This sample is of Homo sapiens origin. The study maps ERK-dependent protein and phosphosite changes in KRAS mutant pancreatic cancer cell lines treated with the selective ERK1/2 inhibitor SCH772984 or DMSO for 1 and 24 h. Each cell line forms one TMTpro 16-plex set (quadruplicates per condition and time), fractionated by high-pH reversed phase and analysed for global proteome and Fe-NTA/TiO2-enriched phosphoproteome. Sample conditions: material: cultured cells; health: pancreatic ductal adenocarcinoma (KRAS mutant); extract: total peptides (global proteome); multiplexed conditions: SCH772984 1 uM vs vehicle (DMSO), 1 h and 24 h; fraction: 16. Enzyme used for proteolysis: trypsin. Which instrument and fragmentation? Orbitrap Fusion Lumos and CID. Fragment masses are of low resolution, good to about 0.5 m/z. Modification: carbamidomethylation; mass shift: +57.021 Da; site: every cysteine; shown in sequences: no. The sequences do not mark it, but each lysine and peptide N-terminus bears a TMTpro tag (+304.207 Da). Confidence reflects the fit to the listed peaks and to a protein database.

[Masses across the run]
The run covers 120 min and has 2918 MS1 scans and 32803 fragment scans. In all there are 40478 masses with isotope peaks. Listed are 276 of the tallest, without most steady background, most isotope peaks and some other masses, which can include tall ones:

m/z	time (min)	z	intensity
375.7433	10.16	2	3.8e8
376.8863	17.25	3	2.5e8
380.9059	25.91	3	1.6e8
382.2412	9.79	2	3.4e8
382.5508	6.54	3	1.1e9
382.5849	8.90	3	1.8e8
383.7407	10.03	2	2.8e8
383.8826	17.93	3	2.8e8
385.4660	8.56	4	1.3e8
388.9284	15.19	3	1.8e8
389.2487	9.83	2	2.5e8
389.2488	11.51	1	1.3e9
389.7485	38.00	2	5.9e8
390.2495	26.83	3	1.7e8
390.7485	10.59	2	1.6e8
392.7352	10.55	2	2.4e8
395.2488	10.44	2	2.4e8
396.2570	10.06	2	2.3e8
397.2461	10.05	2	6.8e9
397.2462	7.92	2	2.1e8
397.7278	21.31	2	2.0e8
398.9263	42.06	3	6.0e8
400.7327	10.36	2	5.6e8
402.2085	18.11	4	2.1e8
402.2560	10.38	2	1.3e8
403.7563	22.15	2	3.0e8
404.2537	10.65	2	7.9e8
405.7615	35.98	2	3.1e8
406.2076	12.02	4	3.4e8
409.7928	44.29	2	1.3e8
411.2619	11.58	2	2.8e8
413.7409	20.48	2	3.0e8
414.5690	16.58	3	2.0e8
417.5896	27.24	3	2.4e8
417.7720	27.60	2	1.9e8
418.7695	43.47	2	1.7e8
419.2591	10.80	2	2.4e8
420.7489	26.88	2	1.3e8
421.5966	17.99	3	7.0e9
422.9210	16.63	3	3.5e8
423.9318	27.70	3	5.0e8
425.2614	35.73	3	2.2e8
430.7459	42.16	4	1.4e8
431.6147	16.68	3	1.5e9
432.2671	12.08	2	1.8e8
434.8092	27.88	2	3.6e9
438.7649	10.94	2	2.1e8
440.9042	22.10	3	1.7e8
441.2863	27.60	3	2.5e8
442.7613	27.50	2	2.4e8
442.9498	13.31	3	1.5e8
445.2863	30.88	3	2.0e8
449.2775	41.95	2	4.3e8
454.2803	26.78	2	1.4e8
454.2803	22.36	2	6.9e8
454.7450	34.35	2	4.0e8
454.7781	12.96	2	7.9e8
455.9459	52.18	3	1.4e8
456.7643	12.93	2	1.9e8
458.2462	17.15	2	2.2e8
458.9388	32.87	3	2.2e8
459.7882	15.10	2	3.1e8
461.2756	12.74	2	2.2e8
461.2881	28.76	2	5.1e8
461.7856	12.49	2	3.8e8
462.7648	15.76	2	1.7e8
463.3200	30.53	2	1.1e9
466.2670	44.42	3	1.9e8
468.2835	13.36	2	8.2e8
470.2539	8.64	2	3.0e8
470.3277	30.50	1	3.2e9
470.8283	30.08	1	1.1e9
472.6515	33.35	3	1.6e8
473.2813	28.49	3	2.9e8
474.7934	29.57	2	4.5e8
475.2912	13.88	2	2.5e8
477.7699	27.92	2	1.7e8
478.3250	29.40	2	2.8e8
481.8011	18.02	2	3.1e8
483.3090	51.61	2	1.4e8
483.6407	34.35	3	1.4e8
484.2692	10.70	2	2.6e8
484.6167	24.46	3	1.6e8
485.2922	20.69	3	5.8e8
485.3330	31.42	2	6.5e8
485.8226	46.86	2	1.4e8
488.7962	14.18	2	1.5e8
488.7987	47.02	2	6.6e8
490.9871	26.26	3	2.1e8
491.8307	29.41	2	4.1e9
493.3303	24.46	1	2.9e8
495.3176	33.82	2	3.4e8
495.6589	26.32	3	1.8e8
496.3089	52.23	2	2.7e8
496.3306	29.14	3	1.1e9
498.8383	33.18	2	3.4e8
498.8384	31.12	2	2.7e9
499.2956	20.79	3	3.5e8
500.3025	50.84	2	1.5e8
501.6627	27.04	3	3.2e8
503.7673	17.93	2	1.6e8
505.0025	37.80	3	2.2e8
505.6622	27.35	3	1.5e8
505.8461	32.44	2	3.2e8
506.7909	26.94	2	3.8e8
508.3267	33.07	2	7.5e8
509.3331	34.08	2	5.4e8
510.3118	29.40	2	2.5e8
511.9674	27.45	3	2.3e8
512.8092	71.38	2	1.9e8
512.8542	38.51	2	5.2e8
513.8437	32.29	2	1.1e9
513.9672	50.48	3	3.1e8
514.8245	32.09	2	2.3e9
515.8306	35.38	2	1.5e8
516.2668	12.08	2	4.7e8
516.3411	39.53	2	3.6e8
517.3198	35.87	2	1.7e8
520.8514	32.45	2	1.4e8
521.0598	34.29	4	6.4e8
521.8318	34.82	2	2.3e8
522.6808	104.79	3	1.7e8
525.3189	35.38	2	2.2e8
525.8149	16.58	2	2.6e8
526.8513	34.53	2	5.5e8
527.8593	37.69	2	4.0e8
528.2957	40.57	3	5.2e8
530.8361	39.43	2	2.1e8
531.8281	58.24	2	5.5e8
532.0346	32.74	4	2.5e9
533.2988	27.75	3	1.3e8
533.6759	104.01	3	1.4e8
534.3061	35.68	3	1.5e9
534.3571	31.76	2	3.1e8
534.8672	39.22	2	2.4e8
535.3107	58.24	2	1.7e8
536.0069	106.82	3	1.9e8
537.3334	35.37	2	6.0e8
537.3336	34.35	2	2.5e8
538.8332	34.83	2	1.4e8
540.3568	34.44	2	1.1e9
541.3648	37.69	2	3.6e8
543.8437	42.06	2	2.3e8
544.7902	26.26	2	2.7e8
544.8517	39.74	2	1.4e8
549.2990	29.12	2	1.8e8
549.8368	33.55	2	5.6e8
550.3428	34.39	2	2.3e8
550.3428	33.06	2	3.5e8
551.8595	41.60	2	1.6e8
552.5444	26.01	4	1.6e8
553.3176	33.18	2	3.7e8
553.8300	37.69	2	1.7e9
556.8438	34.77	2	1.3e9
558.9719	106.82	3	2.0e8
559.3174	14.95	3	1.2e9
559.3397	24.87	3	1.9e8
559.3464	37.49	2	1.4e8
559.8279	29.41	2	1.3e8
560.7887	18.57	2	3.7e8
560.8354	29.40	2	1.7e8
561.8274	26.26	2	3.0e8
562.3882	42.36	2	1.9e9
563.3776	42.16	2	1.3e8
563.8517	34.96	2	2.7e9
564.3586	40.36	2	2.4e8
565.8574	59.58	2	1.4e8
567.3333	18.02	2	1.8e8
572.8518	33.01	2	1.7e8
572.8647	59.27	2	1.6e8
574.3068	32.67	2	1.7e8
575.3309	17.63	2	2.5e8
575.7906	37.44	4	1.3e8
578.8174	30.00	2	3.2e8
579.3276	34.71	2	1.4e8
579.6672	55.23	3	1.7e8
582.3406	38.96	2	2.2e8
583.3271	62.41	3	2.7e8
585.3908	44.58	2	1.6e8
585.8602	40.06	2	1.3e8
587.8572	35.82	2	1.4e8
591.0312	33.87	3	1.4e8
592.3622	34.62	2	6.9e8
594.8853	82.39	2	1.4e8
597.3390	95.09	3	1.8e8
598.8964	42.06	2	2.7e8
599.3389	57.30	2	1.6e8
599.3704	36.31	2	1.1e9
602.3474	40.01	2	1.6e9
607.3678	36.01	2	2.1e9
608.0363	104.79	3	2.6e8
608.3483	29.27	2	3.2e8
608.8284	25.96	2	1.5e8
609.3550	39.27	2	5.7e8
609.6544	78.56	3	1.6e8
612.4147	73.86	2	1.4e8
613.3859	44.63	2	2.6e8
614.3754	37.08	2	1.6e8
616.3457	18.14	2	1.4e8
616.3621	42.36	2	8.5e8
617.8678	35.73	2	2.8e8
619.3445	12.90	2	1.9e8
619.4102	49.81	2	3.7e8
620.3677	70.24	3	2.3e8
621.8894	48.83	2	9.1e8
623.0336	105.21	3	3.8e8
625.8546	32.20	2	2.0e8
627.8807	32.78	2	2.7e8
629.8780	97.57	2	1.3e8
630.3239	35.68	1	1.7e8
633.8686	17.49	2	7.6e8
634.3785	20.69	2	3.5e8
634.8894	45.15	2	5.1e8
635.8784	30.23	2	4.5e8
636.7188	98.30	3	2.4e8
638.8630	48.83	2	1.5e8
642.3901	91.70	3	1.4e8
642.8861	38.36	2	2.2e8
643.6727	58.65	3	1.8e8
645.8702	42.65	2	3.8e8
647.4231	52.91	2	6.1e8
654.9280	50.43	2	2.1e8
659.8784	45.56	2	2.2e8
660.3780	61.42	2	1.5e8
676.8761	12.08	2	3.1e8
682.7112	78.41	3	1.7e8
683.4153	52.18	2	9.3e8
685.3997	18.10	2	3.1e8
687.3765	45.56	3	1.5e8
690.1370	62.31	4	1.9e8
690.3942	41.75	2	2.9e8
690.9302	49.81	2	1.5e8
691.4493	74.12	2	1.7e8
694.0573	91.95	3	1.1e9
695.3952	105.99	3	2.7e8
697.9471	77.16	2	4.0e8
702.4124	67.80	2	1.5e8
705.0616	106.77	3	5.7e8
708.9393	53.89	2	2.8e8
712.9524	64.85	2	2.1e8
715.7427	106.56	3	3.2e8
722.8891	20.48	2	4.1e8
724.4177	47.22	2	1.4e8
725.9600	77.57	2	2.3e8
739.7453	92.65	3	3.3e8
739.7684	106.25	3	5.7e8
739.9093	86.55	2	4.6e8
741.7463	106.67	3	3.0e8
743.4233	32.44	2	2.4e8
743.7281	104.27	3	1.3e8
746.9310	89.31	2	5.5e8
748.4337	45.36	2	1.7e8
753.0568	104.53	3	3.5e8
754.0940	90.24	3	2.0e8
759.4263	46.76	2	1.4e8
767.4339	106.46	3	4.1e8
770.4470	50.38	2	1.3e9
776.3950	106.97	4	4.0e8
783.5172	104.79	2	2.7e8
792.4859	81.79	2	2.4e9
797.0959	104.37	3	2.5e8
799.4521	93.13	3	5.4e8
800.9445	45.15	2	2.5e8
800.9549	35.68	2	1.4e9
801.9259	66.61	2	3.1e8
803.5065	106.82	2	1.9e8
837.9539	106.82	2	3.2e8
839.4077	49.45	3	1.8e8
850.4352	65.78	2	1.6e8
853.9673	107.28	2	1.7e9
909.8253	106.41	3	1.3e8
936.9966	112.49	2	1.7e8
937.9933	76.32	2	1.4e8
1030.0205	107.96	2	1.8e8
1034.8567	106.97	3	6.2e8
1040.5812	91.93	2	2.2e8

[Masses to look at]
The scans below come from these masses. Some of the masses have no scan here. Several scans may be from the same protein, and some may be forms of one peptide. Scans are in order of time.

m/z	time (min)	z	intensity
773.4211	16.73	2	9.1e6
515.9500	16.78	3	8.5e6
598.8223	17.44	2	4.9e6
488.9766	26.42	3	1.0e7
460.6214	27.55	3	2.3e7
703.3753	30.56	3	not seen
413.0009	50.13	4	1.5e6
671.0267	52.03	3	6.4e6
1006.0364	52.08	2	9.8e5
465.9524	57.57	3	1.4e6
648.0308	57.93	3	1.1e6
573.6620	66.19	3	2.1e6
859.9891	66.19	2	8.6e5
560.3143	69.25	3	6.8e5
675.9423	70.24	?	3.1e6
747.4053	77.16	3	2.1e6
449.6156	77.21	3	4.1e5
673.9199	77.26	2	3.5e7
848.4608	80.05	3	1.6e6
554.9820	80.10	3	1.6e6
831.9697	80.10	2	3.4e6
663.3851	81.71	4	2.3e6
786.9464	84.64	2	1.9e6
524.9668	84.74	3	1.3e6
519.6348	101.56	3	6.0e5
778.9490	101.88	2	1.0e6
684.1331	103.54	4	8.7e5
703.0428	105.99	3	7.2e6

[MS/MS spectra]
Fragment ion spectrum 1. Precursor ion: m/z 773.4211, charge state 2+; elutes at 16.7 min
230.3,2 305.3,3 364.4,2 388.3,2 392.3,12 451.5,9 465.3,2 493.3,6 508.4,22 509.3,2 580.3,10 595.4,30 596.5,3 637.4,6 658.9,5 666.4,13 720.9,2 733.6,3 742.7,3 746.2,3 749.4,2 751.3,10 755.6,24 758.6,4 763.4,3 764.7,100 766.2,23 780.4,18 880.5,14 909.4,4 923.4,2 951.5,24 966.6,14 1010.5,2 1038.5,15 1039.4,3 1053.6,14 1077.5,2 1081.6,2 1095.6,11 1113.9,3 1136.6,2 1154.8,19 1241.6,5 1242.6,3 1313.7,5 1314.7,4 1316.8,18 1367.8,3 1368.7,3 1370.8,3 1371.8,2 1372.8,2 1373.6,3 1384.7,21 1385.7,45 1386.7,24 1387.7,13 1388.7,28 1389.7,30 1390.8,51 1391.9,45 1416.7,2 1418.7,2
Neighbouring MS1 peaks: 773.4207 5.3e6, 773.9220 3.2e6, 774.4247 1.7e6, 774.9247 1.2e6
Putative IDs:
  STSGENASGK	0.99
Fragment matches: 364.4 = a1 | 392.3 = b1 | 451.5 = y1 | 465.3 = a2 | 493.3 = b2 | 508.4 = y2 | 509.3 = y2 iso1 | 580.3 = b3 | 595.4 = y3 | 596.5 = y3 iso1 | 637.4 = b4 | 666.4 = y4 | 749.4 = b5-NH3 | 763.4 = y5-NH3 | 764.7 = precursor-H2O²⁺ | 780.4 = y5 | 880.5 = b6 | 909.4 = y6 | 951.5 = b7 | 966.6 = y7 | 1010.5 = a8 | 1038.5 = b8 | 1039.4 = b8 iso1 | 1053.6 = y8 | 1077.5 = b9-H2O | 1095.6 = b9 | 1136.6 = y9-H2O | 1154.8 = y9

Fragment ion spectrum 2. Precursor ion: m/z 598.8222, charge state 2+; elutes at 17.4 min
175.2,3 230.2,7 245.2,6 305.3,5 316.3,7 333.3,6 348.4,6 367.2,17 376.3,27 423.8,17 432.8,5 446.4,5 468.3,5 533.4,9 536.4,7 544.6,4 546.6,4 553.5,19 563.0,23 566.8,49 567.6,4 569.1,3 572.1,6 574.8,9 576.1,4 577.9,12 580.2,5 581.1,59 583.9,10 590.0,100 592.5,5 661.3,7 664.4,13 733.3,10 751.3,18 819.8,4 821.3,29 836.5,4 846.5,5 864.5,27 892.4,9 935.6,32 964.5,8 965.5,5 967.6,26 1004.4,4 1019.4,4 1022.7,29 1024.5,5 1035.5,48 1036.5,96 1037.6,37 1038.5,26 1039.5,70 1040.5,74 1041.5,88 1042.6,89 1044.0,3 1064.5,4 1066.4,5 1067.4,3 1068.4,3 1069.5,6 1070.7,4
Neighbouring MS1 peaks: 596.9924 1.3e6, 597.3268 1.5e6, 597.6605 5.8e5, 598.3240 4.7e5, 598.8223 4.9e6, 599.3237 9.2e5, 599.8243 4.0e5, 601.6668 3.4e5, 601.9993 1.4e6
Putative IDs:
  ACQSLASR	0.99
Fragment matches: 175.2 = y1 | 245.2 = y2-NH3 | 316.3 = y3-NH3 | 333.3 = y3 | 348.4 = a1 | 376.3 = b1 | 446.4 = y4 | 533.4 = y5 | 536.4 = b2 | 590.0 = precursor-H2O²⁺ | 664.4 = b3 | 733.3 = b4-H2O | 751.3 = b4 | 821.3 = y7 | 836.5 = a5 | 846.5 = b5-H2O | 864.5 = b5 | 935.6 = b6 | 1022.7 = b7

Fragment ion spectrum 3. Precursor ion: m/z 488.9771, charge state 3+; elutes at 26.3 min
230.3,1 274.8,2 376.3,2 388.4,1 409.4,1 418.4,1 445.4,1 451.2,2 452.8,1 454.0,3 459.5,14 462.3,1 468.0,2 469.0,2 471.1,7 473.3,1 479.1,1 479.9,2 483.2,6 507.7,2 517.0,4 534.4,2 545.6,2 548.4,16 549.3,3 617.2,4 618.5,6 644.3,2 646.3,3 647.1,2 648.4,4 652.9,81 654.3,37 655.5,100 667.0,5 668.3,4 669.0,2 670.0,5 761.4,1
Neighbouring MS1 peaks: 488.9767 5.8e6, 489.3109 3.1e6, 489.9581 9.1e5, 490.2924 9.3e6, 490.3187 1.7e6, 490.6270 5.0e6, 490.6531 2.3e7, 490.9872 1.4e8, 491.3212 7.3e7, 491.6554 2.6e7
Putative IDs:
  ASANLRPK	0.90
Fragment matches: 376.3 = b1 | 451.2 = y1 | 459.5 = b6²⁺ | 483.2 = precursor-H2O³⁺ | 507.7 = b7²⁺ | 548.4 = y2 | 549.3 = y2 iso1 | 648.4 = b4

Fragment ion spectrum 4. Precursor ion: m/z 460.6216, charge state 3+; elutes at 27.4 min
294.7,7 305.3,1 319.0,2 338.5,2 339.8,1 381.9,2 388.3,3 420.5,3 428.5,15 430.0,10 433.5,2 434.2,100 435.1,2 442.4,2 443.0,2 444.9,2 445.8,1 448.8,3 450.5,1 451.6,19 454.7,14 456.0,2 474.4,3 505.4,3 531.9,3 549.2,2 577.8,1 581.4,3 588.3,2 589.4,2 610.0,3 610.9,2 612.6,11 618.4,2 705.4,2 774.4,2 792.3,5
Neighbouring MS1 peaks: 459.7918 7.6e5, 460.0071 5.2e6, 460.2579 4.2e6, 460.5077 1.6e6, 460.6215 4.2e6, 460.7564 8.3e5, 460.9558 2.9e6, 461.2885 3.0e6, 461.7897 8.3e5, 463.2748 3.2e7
Putative IDs:
  TVLSSHK	0.95
Fragment matches: 294.7 = y2²⁺ | 434.2 = y1-NH3 | 435.1 = y1-NH3 iso1 | 451.6 = y1 | 454.7 = precursor-H2O³⁺ | 505.4 = b2 | 588.3 = y2 | 618.4 = b3 | 705.4 = b4 | 774.4 = b5-H2O | 792.3 = b5

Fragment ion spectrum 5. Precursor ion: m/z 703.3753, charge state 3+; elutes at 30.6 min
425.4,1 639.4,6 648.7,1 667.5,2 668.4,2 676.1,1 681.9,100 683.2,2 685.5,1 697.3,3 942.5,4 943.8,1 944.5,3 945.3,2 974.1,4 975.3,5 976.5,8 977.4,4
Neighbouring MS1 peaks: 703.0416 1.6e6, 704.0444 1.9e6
Putative IDs:
  FSRTDHLASCLQRGR	0.60
Fragment matches: none made

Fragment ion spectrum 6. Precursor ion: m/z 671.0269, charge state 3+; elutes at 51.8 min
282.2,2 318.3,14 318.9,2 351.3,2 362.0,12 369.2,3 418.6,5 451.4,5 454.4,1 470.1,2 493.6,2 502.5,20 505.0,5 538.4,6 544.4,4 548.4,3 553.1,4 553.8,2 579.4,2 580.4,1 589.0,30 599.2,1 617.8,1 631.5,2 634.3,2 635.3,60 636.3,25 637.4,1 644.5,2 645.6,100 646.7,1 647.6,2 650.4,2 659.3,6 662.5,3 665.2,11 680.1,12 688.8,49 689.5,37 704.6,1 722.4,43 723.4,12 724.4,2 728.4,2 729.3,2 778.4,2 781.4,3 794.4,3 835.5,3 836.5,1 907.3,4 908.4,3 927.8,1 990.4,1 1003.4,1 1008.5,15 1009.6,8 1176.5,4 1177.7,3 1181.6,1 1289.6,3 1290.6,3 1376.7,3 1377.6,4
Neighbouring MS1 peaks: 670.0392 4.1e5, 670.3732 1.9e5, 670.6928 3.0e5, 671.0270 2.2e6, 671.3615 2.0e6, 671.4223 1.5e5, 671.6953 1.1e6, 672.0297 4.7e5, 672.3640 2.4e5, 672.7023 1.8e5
Putative IDs:
  PCSEETPAISPSK	0.99
Fragment matches: 318.3 = y3²⁺ | 362.0 = y4²⁺ | 451.4 = y1 | 502.5 = y7²⁺ | 538.4 = y2 | 589.0 = b8²⁺ | 635.3 = y3 | 636.3 = y3 iso1 | 645.6 = b9²⁺ | 665.2 = precursor-H2O³⁺ | 680.1 = b10-H2O²⁺ | 688.8 = b10²⁺ | 722.4 = y4 | 723.4 = y4 iso1 | 728.4 = b11-H2O²⁺ | 778.4 = b4 | 835.5 = y5 | 836.5 = y5 iso1 | 907.3 = b5 | 908.4 = b5 iso1 | 1008.5 = b6 | 1009.6 = b6 iso1 | 1176.5 = b8 | 1177.7 = b8 iso1 | 1289.6 = b9 | 1290.6 = b9 iso1 | 1376.7 = b10

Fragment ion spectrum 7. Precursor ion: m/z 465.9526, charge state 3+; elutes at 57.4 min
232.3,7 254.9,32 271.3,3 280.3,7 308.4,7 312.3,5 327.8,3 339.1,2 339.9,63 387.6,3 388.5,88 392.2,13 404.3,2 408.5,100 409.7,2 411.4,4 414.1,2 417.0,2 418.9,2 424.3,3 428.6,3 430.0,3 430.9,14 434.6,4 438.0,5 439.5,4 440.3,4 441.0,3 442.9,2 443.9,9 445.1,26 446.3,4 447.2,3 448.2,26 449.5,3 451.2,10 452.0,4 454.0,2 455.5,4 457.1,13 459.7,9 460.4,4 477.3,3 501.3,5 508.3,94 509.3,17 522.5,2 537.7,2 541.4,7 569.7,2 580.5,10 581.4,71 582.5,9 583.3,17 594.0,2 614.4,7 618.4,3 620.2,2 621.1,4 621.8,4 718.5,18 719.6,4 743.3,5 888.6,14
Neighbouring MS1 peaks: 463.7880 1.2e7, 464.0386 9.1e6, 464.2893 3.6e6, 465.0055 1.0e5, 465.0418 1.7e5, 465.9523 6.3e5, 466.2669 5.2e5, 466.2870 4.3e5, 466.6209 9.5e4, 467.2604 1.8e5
Putative IDs:
  YIPPIPVHR	0.99
Fragment matches: 254.9 = y4²⁺ | 312.3 = y2 | 339.9 = b3²⁺ | 388.5 = b4²⁺ | 408.5 = y7²⁺ | 411.4 = y3 | 445.1 = b5²⁺ | 508.3 = y4 | 509.3 = y4 iso1 | 581.4 = b2 | 582.5 = b2 iso1 | 718.5 = y6 | 719.6 = y6 iso1 | 888.6 = b5

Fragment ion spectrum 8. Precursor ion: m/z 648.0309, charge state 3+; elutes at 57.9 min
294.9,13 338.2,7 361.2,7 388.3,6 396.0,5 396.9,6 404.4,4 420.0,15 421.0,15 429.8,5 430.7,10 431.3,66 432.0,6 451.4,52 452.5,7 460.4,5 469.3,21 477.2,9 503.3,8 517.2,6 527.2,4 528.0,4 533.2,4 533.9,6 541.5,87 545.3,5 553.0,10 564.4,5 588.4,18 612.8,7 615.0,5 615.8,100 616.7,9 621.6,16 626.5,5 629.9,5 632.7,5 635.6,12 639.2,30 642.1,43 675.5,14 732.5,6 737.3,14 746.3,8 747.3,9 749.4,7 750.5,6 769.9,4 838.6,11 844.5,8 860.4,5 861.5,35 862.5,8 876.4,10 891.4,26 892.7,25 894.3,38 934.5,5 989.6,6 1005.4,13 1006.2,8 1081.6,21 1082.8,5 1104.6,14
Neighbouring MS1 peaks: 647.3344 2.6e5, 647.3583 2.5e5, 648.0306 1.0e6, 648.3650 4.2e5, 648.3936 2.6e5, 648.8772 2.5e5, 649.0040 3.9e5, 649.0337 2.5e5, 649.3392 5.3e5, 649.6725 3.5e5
Putative IDs:
  VLETEEVYSHK	0.99
Fragment matches: 294.9 = y2²⁺ | 404.4 = b1 | 420.0 = y4²⁺ | 429.8 = b5-H2O²⁺ | 451.4 = y1 | 452.5 = y1 iso1 | 469.3 = y5²⁺ | 503.3 = b6²⁺ | 533.9 = y6²⁺ | 553.0 = b7²⁺ | 588.4 = y2 | 642.1 = precursor-H2O³⁺ | 675.5 = y3 | 737.3 = b10-H2O²⁺ | 769.9 = y10²⁺ | 838.6 = y4 | 876.4 = b5 | 1104.6 = b7

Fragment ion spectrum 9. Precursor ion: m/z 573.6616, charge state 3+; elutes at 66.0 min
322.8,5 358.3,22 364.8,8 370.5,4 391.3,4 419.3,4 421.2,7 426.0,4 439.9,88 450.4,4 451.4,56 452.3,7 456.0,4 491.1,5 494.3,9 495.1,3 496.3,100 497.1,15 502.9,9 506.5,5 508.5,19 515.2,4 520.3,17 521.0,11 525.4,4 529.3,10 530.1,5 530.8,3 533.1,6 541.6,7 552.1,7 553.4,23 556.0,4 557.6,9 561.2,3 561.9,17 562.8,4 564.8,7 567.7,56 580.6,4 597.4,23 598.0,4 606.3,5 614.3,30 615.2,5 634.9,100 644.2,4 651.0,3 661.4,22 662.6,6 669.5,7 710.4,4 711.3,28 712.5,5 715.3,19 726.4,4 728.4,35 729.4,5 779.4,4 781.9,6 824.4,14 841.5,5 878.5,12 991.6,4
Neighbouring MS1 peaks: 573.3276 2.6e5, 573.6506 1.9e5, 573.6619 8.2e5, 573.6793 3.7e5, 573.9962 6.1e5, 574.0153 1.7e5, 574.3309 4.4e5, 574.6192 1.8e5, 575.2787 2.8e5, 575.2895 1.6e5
Putative IDs:
  NPQAYLNYK	0.99
Fragment matches: 358.3 = b4²⁺ | 391.3 = a1 | 419.3 = b1 | 421.2 = y4²⁺ | 439.9 = b5²⁺ | 451.4 = y1 | 452.3 = y1 iso1 | 496.3 = b6²⁺ | 502.9 = y5²⁺ | 553.4 = b7²⁺ | 567.7 = precursor-H2O³⁺ | 597.4 = y2-NH3 | 614.3 = y2 | 615.2 = y2 iso1 | 634.9 = b8²⁺ | 644.2 = b3 | 651.0 = y8²⁺ | 711.3 = y3-NH3 | 712.5 = y3-NH3 iso1 | 715.3 = b4 | 728.4 = y3 | 729.4 = y3 iso1 | 824.4 = y4-NH3 | 841.5 = y4 | 878.5 = b5 | 991.6 = b6

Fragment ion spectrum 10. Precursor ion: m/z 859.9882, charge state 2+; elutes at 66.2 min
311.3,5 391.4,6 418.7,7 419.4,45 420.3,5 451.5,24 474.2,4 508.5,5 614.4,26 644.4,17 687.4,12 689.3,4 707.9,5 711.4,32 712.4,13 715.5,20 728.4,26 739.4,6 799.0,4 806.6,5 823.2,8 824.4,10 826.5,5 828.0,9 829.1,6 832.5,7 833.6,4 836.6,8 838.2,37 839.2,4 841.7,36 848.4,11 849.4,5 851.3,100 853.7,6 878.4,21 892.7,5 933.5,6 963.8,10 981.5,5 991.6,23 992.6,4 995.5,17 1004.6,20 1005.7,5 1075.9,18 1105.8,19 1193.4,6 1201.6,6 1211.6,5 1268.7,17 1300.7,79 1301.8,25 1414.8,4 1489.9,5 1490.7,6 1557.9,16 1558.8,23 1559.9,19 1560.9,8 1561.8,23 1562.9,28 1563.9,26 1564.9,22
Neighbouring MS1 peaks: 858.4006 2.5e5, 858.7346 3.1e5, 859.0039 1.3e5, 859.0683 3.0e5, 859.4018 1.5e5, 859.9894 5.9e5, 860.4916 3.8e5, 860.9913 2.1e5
The same neutral mass as scan 9, at another charge and at about the same time. Recurring here: that scan's b3, b4, b5, b6, y1, y2, y3 and y4.
Putative IDs:
  NPQAYLNYK	0.99
Fragment matches: 391.4 = a1 | 419.4 = b1 | 420.3 = b1 iso1 | 451.5 = y1 | 614.4 = y2 | 644.4 = b3 | 687.4 = a4 | 711.4 = y3-NH3 | 712.4 = y3-NH3 iso1 | 715.5 = b4 | 728.4 = y3 | 824.4 = y4-NH3 | 841.7 = y4 | 851.3 = precursor-H2O²⁺ | 878.4 = b5 | 991.6 = b6 | 992.6 = b6 iso1 | 1004.6 = y5 | 1005.7 = y5 iso1 | 1075.9 = y6 | 1105.8 = b7 | 1268.7 = b8 | 1300.7 = y8 | 1301.8 = y8 iso1

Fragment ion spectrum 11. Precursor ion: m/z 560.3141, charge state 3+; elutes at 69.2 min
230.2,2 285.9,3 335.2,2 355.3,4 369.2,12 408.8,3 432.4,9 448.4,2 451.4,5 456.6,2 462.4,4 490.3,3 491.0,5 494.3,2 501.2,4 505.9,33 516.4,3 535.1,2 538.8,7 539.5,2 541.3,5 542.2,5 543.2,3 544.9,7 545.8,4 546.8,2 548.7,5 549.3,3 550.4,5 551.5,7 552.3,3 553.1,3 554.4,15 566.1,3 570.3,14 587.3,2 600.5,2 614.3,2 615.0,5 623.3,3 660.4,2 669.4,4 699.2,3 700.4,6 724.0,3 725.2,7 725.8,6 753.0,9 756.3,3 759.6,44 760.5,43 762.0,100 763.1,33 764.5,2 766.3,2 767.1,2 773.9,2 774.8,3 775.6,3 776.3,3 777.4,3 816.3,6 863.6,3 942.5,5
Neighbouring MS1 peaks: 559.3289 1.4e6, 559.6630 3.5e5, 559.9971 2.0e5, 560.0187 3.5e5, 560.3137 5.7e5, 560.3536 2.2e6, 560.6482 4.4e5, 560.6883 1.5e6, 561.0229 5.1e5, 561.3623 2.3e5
Putative IDs:
  APNLYM[Oxidation]VPQGIR	0.70
Fragment matches: 335.2 = y6²⁺ | 408.8 = y7²⁺ | 432.4 = b5²⁺ | 490.3 = y8²⁺ | 505.9 = b6²⁺ | 554.4 = precursor-H2O³⁺ | 570.3 = y5 | 587.3 = b3 | 669.4 = y6 | 700.4 = b4 | 753.0 = b11²⁺ | 816.3 = y7 | 863.6 = b5

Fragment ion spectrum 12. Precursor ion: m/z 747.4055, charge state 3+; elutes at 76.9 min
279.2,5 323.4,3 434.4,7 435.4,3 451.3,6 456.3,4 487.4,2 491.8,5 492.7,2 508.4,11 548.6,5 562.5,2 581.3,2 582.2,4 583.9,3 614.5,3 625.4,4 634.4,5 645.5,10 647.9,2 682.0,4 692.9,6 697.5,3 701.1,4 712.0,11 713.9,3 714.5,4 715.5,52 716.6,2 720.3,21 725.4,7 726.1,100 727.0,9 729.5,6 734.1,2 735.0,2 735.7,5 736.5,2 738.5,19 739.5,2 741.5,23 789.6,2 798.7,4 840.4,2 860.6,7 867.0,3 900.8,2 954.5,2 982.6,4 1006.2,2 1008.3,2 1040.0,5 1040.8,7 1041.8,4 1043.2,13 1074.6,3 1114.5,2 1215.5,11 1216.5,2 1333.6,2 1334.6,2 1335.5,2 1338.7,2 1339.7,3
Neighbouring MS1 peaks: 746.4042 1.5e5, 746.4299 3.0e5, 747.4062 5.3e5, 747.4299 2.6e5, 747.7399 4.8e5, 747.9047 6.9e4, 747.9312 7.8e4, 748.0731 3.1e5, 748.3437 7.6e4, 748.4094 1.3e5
Putative IDs:
  CM[Oxidation]LDAALATLNTHGK	0.99
Fragment matches: 323.4 = y3²⁺ | 434.4 = y1-NH3 | 451.3 = y1 | 508.4 = y2 | 583.9 = b8²⁺ | 625.4 = b9-H2O²⁺ | 634.4 = b9²⁺ | 645.5 = y3 | 682.0 = b10-H2O²⁺ | 697.5 = a3 | 701.1 = y11²⁺ | 725.4 = b3 | 729.5 = y4-NH3 | 741.5 = precursor-H2O³⁺ | 798.7 = b12²⁺ | 860.6 = y5 | 867.0 = b13²⁺ | 982.6 = b6 | 1074.6 = y7

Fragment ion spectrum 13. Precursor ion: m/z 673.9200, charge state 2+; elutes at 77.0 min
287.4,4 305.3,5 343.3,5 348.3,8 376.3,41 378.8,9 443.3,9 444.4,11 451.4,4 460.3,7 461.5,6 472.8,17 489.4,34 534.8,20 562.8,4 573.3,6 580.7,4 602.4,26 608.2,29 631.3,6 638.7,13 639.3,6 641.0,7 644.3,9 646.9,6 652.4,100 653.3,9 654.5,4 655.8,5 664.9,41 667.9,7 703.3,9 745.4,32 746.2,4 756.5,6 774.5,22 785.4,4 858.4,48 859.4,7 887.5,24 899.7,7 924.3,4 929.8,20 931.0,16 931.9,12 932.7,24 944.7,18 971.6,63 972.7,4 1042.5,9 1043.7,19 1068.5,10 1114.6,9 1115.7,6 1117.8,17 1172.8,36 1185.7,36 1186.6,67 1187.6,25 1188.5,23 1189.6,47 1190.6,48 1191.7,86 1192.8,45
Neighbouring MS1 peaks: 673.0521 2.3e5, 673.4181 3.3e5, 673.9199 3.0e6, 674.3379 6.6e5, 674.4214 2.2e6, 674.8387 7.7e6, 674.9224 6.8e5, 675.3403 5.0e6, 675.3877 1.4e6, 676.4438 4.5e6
Putative IDs:
  AIITALGVER	0.99
Fragment matches: 348.3 = a1 | 376.3 = b1 | 443.3 = y4-NH3 | 460.3 = y4 | 489.4 = b2 | 573.3 = y5 | 602.4 = b3 | 644.3 = y6 | 664.9 = precursor-H2O²⁺ | 703.3 = b4 | 745.4 = y7 | 746.2 = y7 iso1 | 756.5 = b5-H2O | 774.5 = b5 | 858.4 = y8 | 859.4 = y8 iso1 | 887.5 = b6 | 944.7 = b7 | 971.6 = y9 | 972.7 = y9 iso1 | 1043.7 = b8 | 1172.8 = b9

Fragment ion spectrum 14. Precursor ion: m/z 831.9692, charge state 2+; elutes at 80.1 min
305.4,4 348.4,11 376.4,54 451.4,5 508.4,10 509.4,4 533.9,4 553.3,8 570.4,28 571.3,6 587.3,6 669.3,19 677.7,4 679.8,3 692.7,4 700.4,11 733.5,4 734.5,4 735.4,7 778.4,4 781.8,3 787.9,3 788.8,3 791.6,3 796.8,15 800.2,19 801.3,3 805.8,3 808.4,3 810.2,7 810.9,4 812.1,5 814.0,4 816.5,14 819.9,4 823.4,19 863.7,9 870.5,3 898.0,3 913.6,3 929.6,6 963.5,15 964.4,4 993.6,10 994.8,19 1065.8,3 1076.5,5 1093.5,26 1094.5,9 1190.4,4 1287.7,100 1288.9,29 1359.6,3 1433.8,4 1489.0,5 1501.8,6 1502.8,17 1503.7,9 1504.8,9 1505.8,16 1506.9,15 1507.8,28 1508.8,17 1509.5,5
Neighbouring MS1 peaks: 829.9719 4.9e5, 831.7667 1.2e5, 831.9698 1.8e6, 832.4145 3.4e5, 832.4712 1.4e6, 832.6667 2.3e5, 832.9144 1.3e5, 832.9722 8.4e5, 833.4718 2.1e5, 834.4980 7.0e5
Putative IDs:
  APNLYMVPQGIR	0.99
Fragment matches: 348.4 = a1 | 376.4 = b1 | 553.3 = y5-NH3 | 570.4 = y5 or b3-NH3 | 587.3 = b3 | 669.3 = y6 | 700.4 = b4 | 800.2 = y7 | 801.3 = y7 iso1 | 863.7 = b5 | 963.5 = y8 | 964.4 = y8 iso1 | 994.8 = b6 | 1093.5 = b7 | 1094.5 = b7 iso1 | 1287.7 = y11 | 1288.9 = y11 iso1

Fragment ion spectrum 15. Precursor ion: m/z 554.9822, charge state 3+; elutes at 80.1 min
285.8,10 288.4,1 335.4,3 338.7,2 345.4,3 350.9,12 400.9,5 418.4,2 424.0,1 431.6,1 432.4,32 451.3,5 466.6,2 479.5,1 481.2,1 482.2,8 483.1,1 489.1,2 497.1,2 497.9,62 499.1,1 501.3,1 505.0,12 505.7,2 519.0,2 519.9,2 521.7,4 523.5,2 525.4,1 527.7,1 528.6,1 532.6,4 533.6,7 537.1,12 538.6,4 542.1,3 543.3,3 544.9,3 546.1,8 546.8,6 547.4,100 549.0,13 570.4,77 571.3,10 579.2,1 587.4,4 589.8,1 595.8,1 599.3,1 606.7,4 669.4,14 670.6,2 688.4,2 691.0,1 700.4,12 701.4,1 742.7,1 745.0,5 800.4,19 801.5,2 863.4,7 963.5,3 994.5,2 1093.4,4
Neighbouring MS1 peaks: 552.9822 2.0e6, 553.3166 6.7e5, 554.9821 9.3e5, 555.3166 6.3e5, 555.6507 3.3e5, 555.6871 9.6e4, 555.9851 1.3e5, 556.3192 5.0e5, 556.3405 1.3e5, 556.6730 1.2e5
Same neutral mass as scan 14, in a different charge state and at about the same time. Shared peaks include that scan's b3, b4, b5, b6, y6, y7 and y8.
Putative IDs:
  APNLYMVPQGIR	0.99
Fragment matches: 285.8 = y5²⁺ | 335.4 = y6²⁺ | 345.4 = y3 | 350.9 = b4²⁺ | 400.9 = y7²⁺ | 432.4 = b5²⁺ | 482.2 = y8²⁺ | 497.9 = b6²⁺ | 547.4 = b7²⁺ | 549.0 = precursor-H2O³⁺ | 570.4 = y5 | 571.3 = y5 iso1 | 587.4 = b3 | 669.4 = y6 | 688.4 = b10²⁺ | 700.4 = b4 | 701.4 = b4 iso1 | 745.0 = b11²⁺ | 800.4 = y7 | 801.5 = y7 iso1 | 863.4 = b5 | 963.5 = y8 | 994.5 = b6

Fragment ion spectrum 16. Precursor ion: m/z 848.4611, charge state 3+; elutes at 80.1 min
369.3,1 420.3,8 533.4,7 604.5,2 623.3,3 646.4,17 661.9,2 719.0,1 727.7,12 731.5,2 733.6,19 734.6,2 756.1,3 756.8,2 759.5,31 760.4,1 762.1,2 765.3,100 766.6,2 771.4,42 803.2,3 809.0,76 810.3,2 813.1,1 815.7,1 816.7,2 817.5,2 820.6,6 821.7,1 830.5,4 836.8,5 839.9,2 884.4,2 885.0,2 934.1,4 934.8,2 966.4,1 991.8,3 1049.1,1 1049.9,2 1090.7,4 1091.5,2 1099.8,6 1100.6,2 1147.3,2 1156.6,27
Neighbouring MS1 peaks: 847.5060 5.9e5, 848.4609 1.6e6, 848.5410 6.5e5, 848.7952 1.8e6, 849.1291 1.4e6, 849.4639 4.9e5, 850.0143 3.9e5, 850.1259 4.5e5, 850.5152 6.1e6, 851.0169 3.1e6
Putative IDs:
  KLASQADSTEQVDDTILT	0.90
Fragment matches: 661.9 = b7²⁺ | 756.1 = b9²⁺ | 759.5 = y14-H2O²⁺ or y7-NH3 | 820.6 = b10²⁺ | 934.1 = b12²⁺ | 1090.7 = b15-H2O²⁺ | 1099.8 = b15²⁺ | 1156.6 = b16²⁺

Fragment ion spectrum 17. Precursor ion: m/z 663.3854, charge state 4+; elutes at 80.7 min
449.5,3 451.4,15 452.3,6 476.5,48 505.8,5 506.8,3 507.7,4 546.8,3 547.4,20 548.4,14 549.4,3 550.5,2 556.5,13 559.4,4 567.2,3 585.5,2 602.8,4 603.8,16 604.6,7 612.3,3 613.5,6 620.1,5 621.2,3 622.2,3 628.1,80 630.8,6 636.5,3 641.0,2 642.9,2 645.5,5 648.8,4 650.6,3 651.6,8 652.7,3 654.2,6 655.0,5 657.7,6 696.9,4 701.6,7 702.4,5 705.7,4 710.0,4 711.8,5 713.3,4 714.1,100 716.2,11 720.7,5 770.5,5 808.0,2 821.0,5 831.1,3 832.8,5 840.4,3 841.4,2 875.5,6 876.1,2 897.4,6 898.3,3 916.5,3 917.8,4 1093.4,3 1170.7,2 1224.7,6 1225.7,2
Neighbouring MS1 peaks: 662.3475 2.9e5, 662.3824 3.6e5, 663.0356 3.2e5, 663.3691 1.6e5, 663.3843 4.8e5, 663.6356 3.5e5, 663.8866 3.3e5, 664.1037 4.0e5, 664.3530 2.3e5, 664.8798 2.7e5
Putative IDs:
  GWEYGITIPPDHKPK	0.99
Fragment matches: 451.4 = y1 | 452.3 = y1 iso1 | 476.5 = y7³⁺ | 547.4 = b7-H2O²⁺ | 548.4 = y2 or b2 | 556.5 = b7²⁺ | 603.8 = b8-H2O²⁺ | 714.1 = y7²⁺ | 770.5 = y8²⁺ | 821.0 = y9²⁺ | 840.4 = b4 | 897.4 = b5 | 898.3 = b5 iso1 | 1224.7 = b8 | 1225.7 = b8 iso1

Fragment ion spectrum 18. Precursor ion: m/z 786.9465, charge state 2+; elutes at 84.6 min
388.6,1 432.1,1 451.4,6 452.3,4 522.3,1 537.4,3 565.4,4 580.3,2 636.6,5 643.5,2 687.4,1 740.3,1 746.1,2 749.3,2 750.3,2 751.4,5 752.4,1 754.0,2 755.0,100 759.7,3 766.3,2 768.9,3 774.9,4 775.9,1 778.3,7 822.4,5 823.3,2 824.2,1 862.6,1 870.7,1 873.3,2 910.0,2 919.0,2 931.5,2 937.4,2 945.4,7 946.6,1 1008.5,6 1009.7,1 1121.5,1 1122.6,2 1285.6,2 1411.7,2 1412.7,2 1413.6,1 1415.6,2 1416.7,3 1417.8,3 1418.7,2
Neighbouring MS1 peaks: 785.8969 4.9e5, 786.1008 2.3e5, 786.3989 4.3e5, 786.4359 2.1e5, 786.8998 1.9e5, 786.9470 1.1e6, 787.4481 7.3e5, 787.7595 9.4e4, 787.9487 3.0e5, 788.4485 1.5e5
Putative IDs:
  M[Oxidation]IWWANK	0.99
Fragment matches: 451.4 = y1 | 537.4 = a2 | 636.6 = y3 | 751.4 = b3 | 752.4 = b3 iso1 | 822.4 = y4 | 823.3 = y4 iso1 | 937.4 = b4 | 1122.6 = b6

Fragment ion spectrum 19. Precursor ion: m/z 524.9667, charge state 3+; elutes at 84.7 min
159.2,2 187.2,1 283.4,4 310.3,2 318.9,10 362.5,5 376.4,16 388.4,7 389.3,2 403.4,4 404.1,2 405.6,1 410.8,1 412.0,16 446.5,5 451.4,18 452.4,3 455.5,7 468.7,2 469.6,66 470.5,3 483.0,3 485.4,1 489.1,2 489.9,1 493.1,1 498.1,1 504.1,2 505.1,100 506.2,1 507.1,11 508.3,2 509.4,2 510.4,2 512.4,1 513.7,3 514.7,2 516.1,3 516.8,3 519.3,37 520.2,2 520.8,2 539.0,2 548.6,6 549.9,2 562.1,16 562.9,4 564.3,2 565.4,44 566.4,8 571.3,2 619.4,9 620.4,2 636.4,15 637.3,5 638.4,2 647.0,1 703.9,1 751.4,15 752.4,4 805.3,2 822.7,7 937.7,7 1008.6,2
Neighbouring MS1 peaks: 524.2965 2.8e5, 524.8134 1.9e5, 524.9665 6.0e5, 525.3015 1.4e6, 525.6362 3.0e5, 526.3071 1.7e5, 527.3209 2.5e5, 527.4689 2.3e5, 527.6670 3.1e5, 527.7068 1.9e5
The same neutral mass as scan 18, in a different charge state and at about the same time. Recurring here: that scan's b3, y1 and y3.
Putative IDs:
  M[Oxidation]IWWANK	0.99
Fragment matches: 159.2 = imm. W | 318.9 = y3²⁺ | 376.4 = b3²⁺ | 412.0 = y4²⁺ | 451.4 = y1 | 469.6 = b4²⁺ | 505.1 = y5²⁺ or b5²⁺ | 519.3 = precursor-H2O³⁺ | 562.1 = b6²⁺ | 565.4 = y2 or b2 | 619.4 = y3-NH3 | 620.4 = y3-NH3 iso1 | 636.4 = y3 | 637.3 = y3 iso1 | 751.4 = b3 | 752.4 = b3 iso1

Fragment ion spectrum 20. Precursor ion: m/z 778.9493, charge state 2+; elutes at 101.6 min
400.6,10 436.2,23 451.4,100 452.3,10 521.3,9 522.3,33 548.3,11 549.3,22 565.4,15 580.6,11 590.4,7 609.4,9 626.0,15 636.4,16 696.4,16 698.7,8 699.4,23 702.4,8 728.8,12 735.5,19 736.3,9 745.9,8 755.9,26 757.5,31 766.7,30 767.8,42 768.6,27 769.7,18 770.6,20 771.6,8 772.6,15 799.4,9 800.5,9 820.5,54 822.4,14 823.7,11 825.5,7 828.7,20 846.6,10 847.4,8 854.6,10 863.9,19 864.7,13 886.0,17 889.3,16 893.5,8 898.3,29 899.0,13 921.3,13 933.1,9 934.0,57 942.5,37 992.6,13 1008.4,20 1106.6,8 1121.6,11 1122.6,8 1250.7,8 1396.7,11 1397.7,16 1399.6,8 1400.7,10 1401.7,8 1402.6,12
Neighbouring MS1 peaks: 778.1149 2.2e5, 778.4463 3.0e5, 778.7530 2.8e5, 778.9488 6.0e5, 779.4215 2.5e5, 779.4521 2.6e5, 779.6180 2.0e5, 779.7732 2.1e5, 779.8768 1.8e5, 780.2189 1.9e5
Compared with scan 19, this peptide measures about 15.99 Da lighter. The peaks in common include scan 19's y1 and y3. Moved by the same mass: scan 19's b3 to 735.5.
Putative IDs:
  MIWWANK	0.99
Fragment matches: 436.2 = b1 | 451.4 = y1 | 452.3 = y1 iso1 | 549.3 = b2 | 565.4 = y2 | 636.4 = y3 | 735.5 = b3 | 736.3 = b3 iso1 | 822.4 = y4 | 893.5 = a4 | 992.6 = b5 | 1008.4 = y5 | 1106.6 = b6 | 1121.6 = y6 | 1122.6 = y6 iso1

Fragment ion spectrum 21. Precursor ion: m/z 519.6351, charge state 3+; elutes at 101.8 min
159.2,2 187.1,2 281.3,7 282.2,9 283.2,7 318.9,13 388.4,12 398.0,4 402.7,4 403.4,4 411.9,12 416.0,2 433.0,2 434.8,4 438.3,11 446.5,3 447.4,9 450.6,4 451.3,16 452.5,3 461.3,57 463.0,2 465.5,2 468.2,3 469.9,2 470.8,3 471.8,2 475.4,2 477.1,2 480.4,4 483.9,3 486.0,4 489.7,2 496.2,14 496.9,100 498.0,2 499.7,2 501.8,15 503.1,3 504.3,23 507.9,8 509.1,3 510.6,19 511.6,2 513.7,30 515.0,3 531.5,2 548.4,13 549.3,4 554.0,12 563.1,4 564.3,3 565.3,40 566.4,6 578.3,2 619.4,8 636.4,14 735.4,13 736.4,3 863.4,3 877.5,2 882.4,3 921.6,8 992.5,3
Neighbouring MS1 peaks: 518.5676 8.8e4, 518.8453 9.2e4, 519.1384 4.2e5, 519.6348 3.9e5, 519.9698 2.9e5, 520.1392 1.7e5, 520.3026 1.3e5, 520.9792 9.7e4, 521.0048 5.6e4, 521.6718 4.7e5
The same neutral mass as scan 20, in a different charge state and at about the same time. The peaks in common include scan 20's b3, b5, y1, y2 and y3.
Putative IDs:
  MIWWANK	0.99
Fragment matches: 159.2 = imm. W | 318.9 = y3²⁺ | 411.9 = y4²⁺ | 451.3 = y1 | 452.5 = y1 iso1 | 461.3 = b4²⁺ | 496.9 = b5²⁺ | 513.7 = precursor-H2O³⁺ | 548.4 = y2-NH3 | 554.0 = b6²⁺ | 565.3 = y2 | 566.4 = y2 iso1 | 619.4 = y3-NH3 | 636.4 = y3 | 735.4 = b3 | 736.4 = b3 iso1 | 921.6 = b4 | 992.5 = b5

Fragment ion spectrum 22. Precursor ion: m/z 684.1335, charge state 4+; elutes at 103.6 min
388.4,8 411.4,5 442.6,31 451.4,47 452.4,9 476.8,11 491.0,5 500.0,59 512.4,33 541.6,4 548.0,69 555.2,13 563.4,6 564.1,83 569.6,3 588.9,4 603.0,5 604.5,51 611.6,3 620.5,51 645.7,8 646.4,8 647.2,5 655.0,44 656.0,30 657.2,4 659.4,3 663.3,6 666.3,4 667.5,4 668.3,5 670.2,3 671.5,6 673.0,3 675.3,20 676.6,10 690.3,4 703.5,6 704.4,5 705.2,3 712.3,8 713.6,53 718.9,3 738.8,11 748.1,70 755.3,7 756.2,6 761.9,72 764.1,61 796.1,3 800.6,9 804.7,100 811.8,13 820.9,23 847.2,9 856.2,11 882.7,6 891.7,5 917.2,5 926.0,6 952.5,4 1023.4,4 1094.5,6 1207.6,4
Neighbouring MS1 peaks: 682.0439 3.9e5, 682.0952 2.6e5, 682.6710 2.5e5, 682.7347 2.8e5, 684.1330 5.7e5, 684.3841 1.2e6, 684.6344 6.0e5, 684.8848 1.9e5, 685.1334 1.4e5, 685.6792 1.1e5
Putative IDs:
  QQEMMAALTDAIQDKK	0.99
Fragment matches: 442.6 = y2²⁺ | 451.4 = y1 | 452.4 = y1 iso1 | 476.8 = b5²⁺ | 500.0 = y3²⁺ | 564.1 = y4²⁺ | 604.5 = b8²⁺ | 620.5 = y5²⁺ | 655.0 = b9²⁺ | 690.3 = b3 | 712.3 = b10²⁺ | 713.6 = y7²⁺ | 738.8 = b11-H2O²⁺ | 748.1 = b11²⁺ | 764.1 = y8²⁺ | 804.7 = b12²⁺ | 811.8 = y9-H2O²⁺ or y9-NH3²⁺ | 820.9 = y9²⁺ | 847.2 = y10-H2O²⁺ | 856.2 = y10²⁺ | 891.7 = y11²⁺ | 926.0 = b14²⁺ | 952.5 = b5 | 1023.4 = b6 | 1094.5 = b7 | 1207.6 = b8

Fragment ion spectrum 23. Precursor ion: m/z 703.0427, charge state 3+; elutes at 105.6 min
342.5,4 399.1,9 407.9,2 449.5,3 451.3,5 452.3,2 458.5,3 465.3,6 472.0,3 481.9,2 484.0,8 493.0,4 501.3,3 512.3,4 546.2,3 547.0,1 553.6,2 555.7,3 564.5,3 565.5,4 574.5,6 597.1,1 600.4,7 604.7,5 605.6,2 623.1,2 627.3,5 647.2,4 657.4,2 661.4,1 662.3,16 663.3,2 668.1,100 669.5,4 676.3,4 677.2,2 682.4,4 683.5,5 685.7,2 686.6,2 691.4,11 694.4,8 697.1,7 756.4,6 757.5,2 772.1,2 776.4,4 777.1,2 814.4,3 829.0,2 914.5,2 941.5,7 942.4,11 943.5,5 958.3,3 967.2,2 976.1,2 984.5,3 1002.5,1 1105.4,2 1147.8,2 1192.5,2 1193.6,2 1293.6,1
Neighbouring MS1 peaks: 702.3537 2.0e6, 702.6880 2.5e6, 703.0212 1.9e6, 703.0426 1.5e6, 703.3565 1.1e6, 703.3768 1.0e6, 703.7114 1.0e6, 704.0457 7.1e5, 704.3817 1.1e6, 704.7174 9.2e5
Putative IDs:
  PVVTLTSYWEDISHR	0.99
Fragment matches: 399.1 = y3 | 501.3 = b2 | 512.3 = y4 | 600.4 = b3 | 627.3 = y5 | 647.2 = y10²⁺ | 676.3 = b9²⁺ | 683.5 = b4-H2O | 756.4 = y6 | 757.5 = y6 iso1 | 814.4 = b5 | 942.4 = y7 | 943.5 = y7 iso1 | 1105.4 = y8 | 1192.5 = y9 | 1193.6 = y9 iso1 | 1293.6 = y10

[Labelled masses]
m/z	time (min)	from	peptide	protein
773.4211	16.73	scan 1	STSGENASGK	MYOF
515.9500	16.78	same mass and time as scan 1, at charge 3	STSGENASGK	MYOF
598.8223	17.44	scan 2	ACQSLASR	GTF3C1
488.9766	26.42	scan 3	ASANLRPK	GTF3C1
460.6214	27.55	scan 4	TVLSSHK	GCN1
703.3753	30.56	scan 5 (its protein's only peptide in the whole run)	FSRTDHLASCLQRGR (uncertain)	DUOX1, if the peptide is right (rests on one peptide)
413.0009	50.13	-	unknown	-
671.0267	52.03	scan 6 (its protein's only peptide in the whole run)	PCSEETPAISPSK	DUT (rests on one peptide)
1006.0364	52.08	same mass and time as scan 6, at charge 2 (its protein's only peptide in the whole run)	PCSEETPAISPSK	DUT (rests on one peptide)
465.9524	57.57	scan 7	YIPPIPVHR	GTF3C1
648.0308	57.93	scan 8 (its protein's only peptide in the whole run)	VLETEEVYSHK	GRK5 (rests on one peptide)
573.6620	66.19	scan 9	NPQAYLNYK	GTF3C1
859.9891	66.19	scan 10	NPQAYLNYK	GTF3C1
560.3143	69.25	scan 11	APNLYM[Oxidation]VPQGIR (uncertain)	MYOF, if the peptide is right
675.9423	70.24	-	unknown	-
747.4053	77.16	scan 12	CM[Oxidation]LDAALATLNTHGK	GCN1
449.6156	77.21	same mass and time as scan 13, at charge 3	AIITALGVER	GCN1
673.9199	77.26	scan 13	AIITALGVER	GCN1
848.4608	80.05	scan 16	KLASQADSTEQVDDTILT	GCN1
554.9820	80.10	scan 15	APNLYMVPQGIR	MYOF
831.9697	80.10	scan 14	APNLYMVPQGIR	MYOF
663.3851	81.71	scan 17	GWEYGITIPPDHKPK	MYOF
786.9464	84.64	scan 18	M[Oxidation]IWWANK	GCN1
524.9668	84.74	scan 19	M[Oxidation]IWWANK	GCN1
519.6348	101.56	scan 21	MIWWANK	GCN1
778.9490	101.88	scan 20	MIWWANK	GCN1
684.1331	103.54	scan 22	QQEMMAALTDAIQDKK	GCN1
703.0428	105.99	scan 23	PVVTLTSYWEDISHR	MYOF

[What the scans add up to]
- Scans 1, 14, 15, 17 and 23: 4 peptides of Myoferlin (MYOF, Q9NZM1). These scans cover residues 639-653, 799-808, 992-1006 and 1287-1298 of its 2061 residues. Scan 11 may belong here too.
- Scans 2, 3, 7, 9 and 10: 4 peptides of General transcription factor 3C polypeptide 1 (GTF3C1, Q12789). These scans cover residues 500-507, 543-550, 888-896 and 1326-1334 of its 2109 residues.
- Scans 4, 12, 13, 16, 18, 19, 20, 21 and 22: 6 peptides of Stalled ribosome sensor GCN1 (GCN1, Q92616). These scans cover residues 610-616, 1275-1289, 1415-1430, 1872-1881, 2573-2579 and 2654-2671 of its 2671 residues.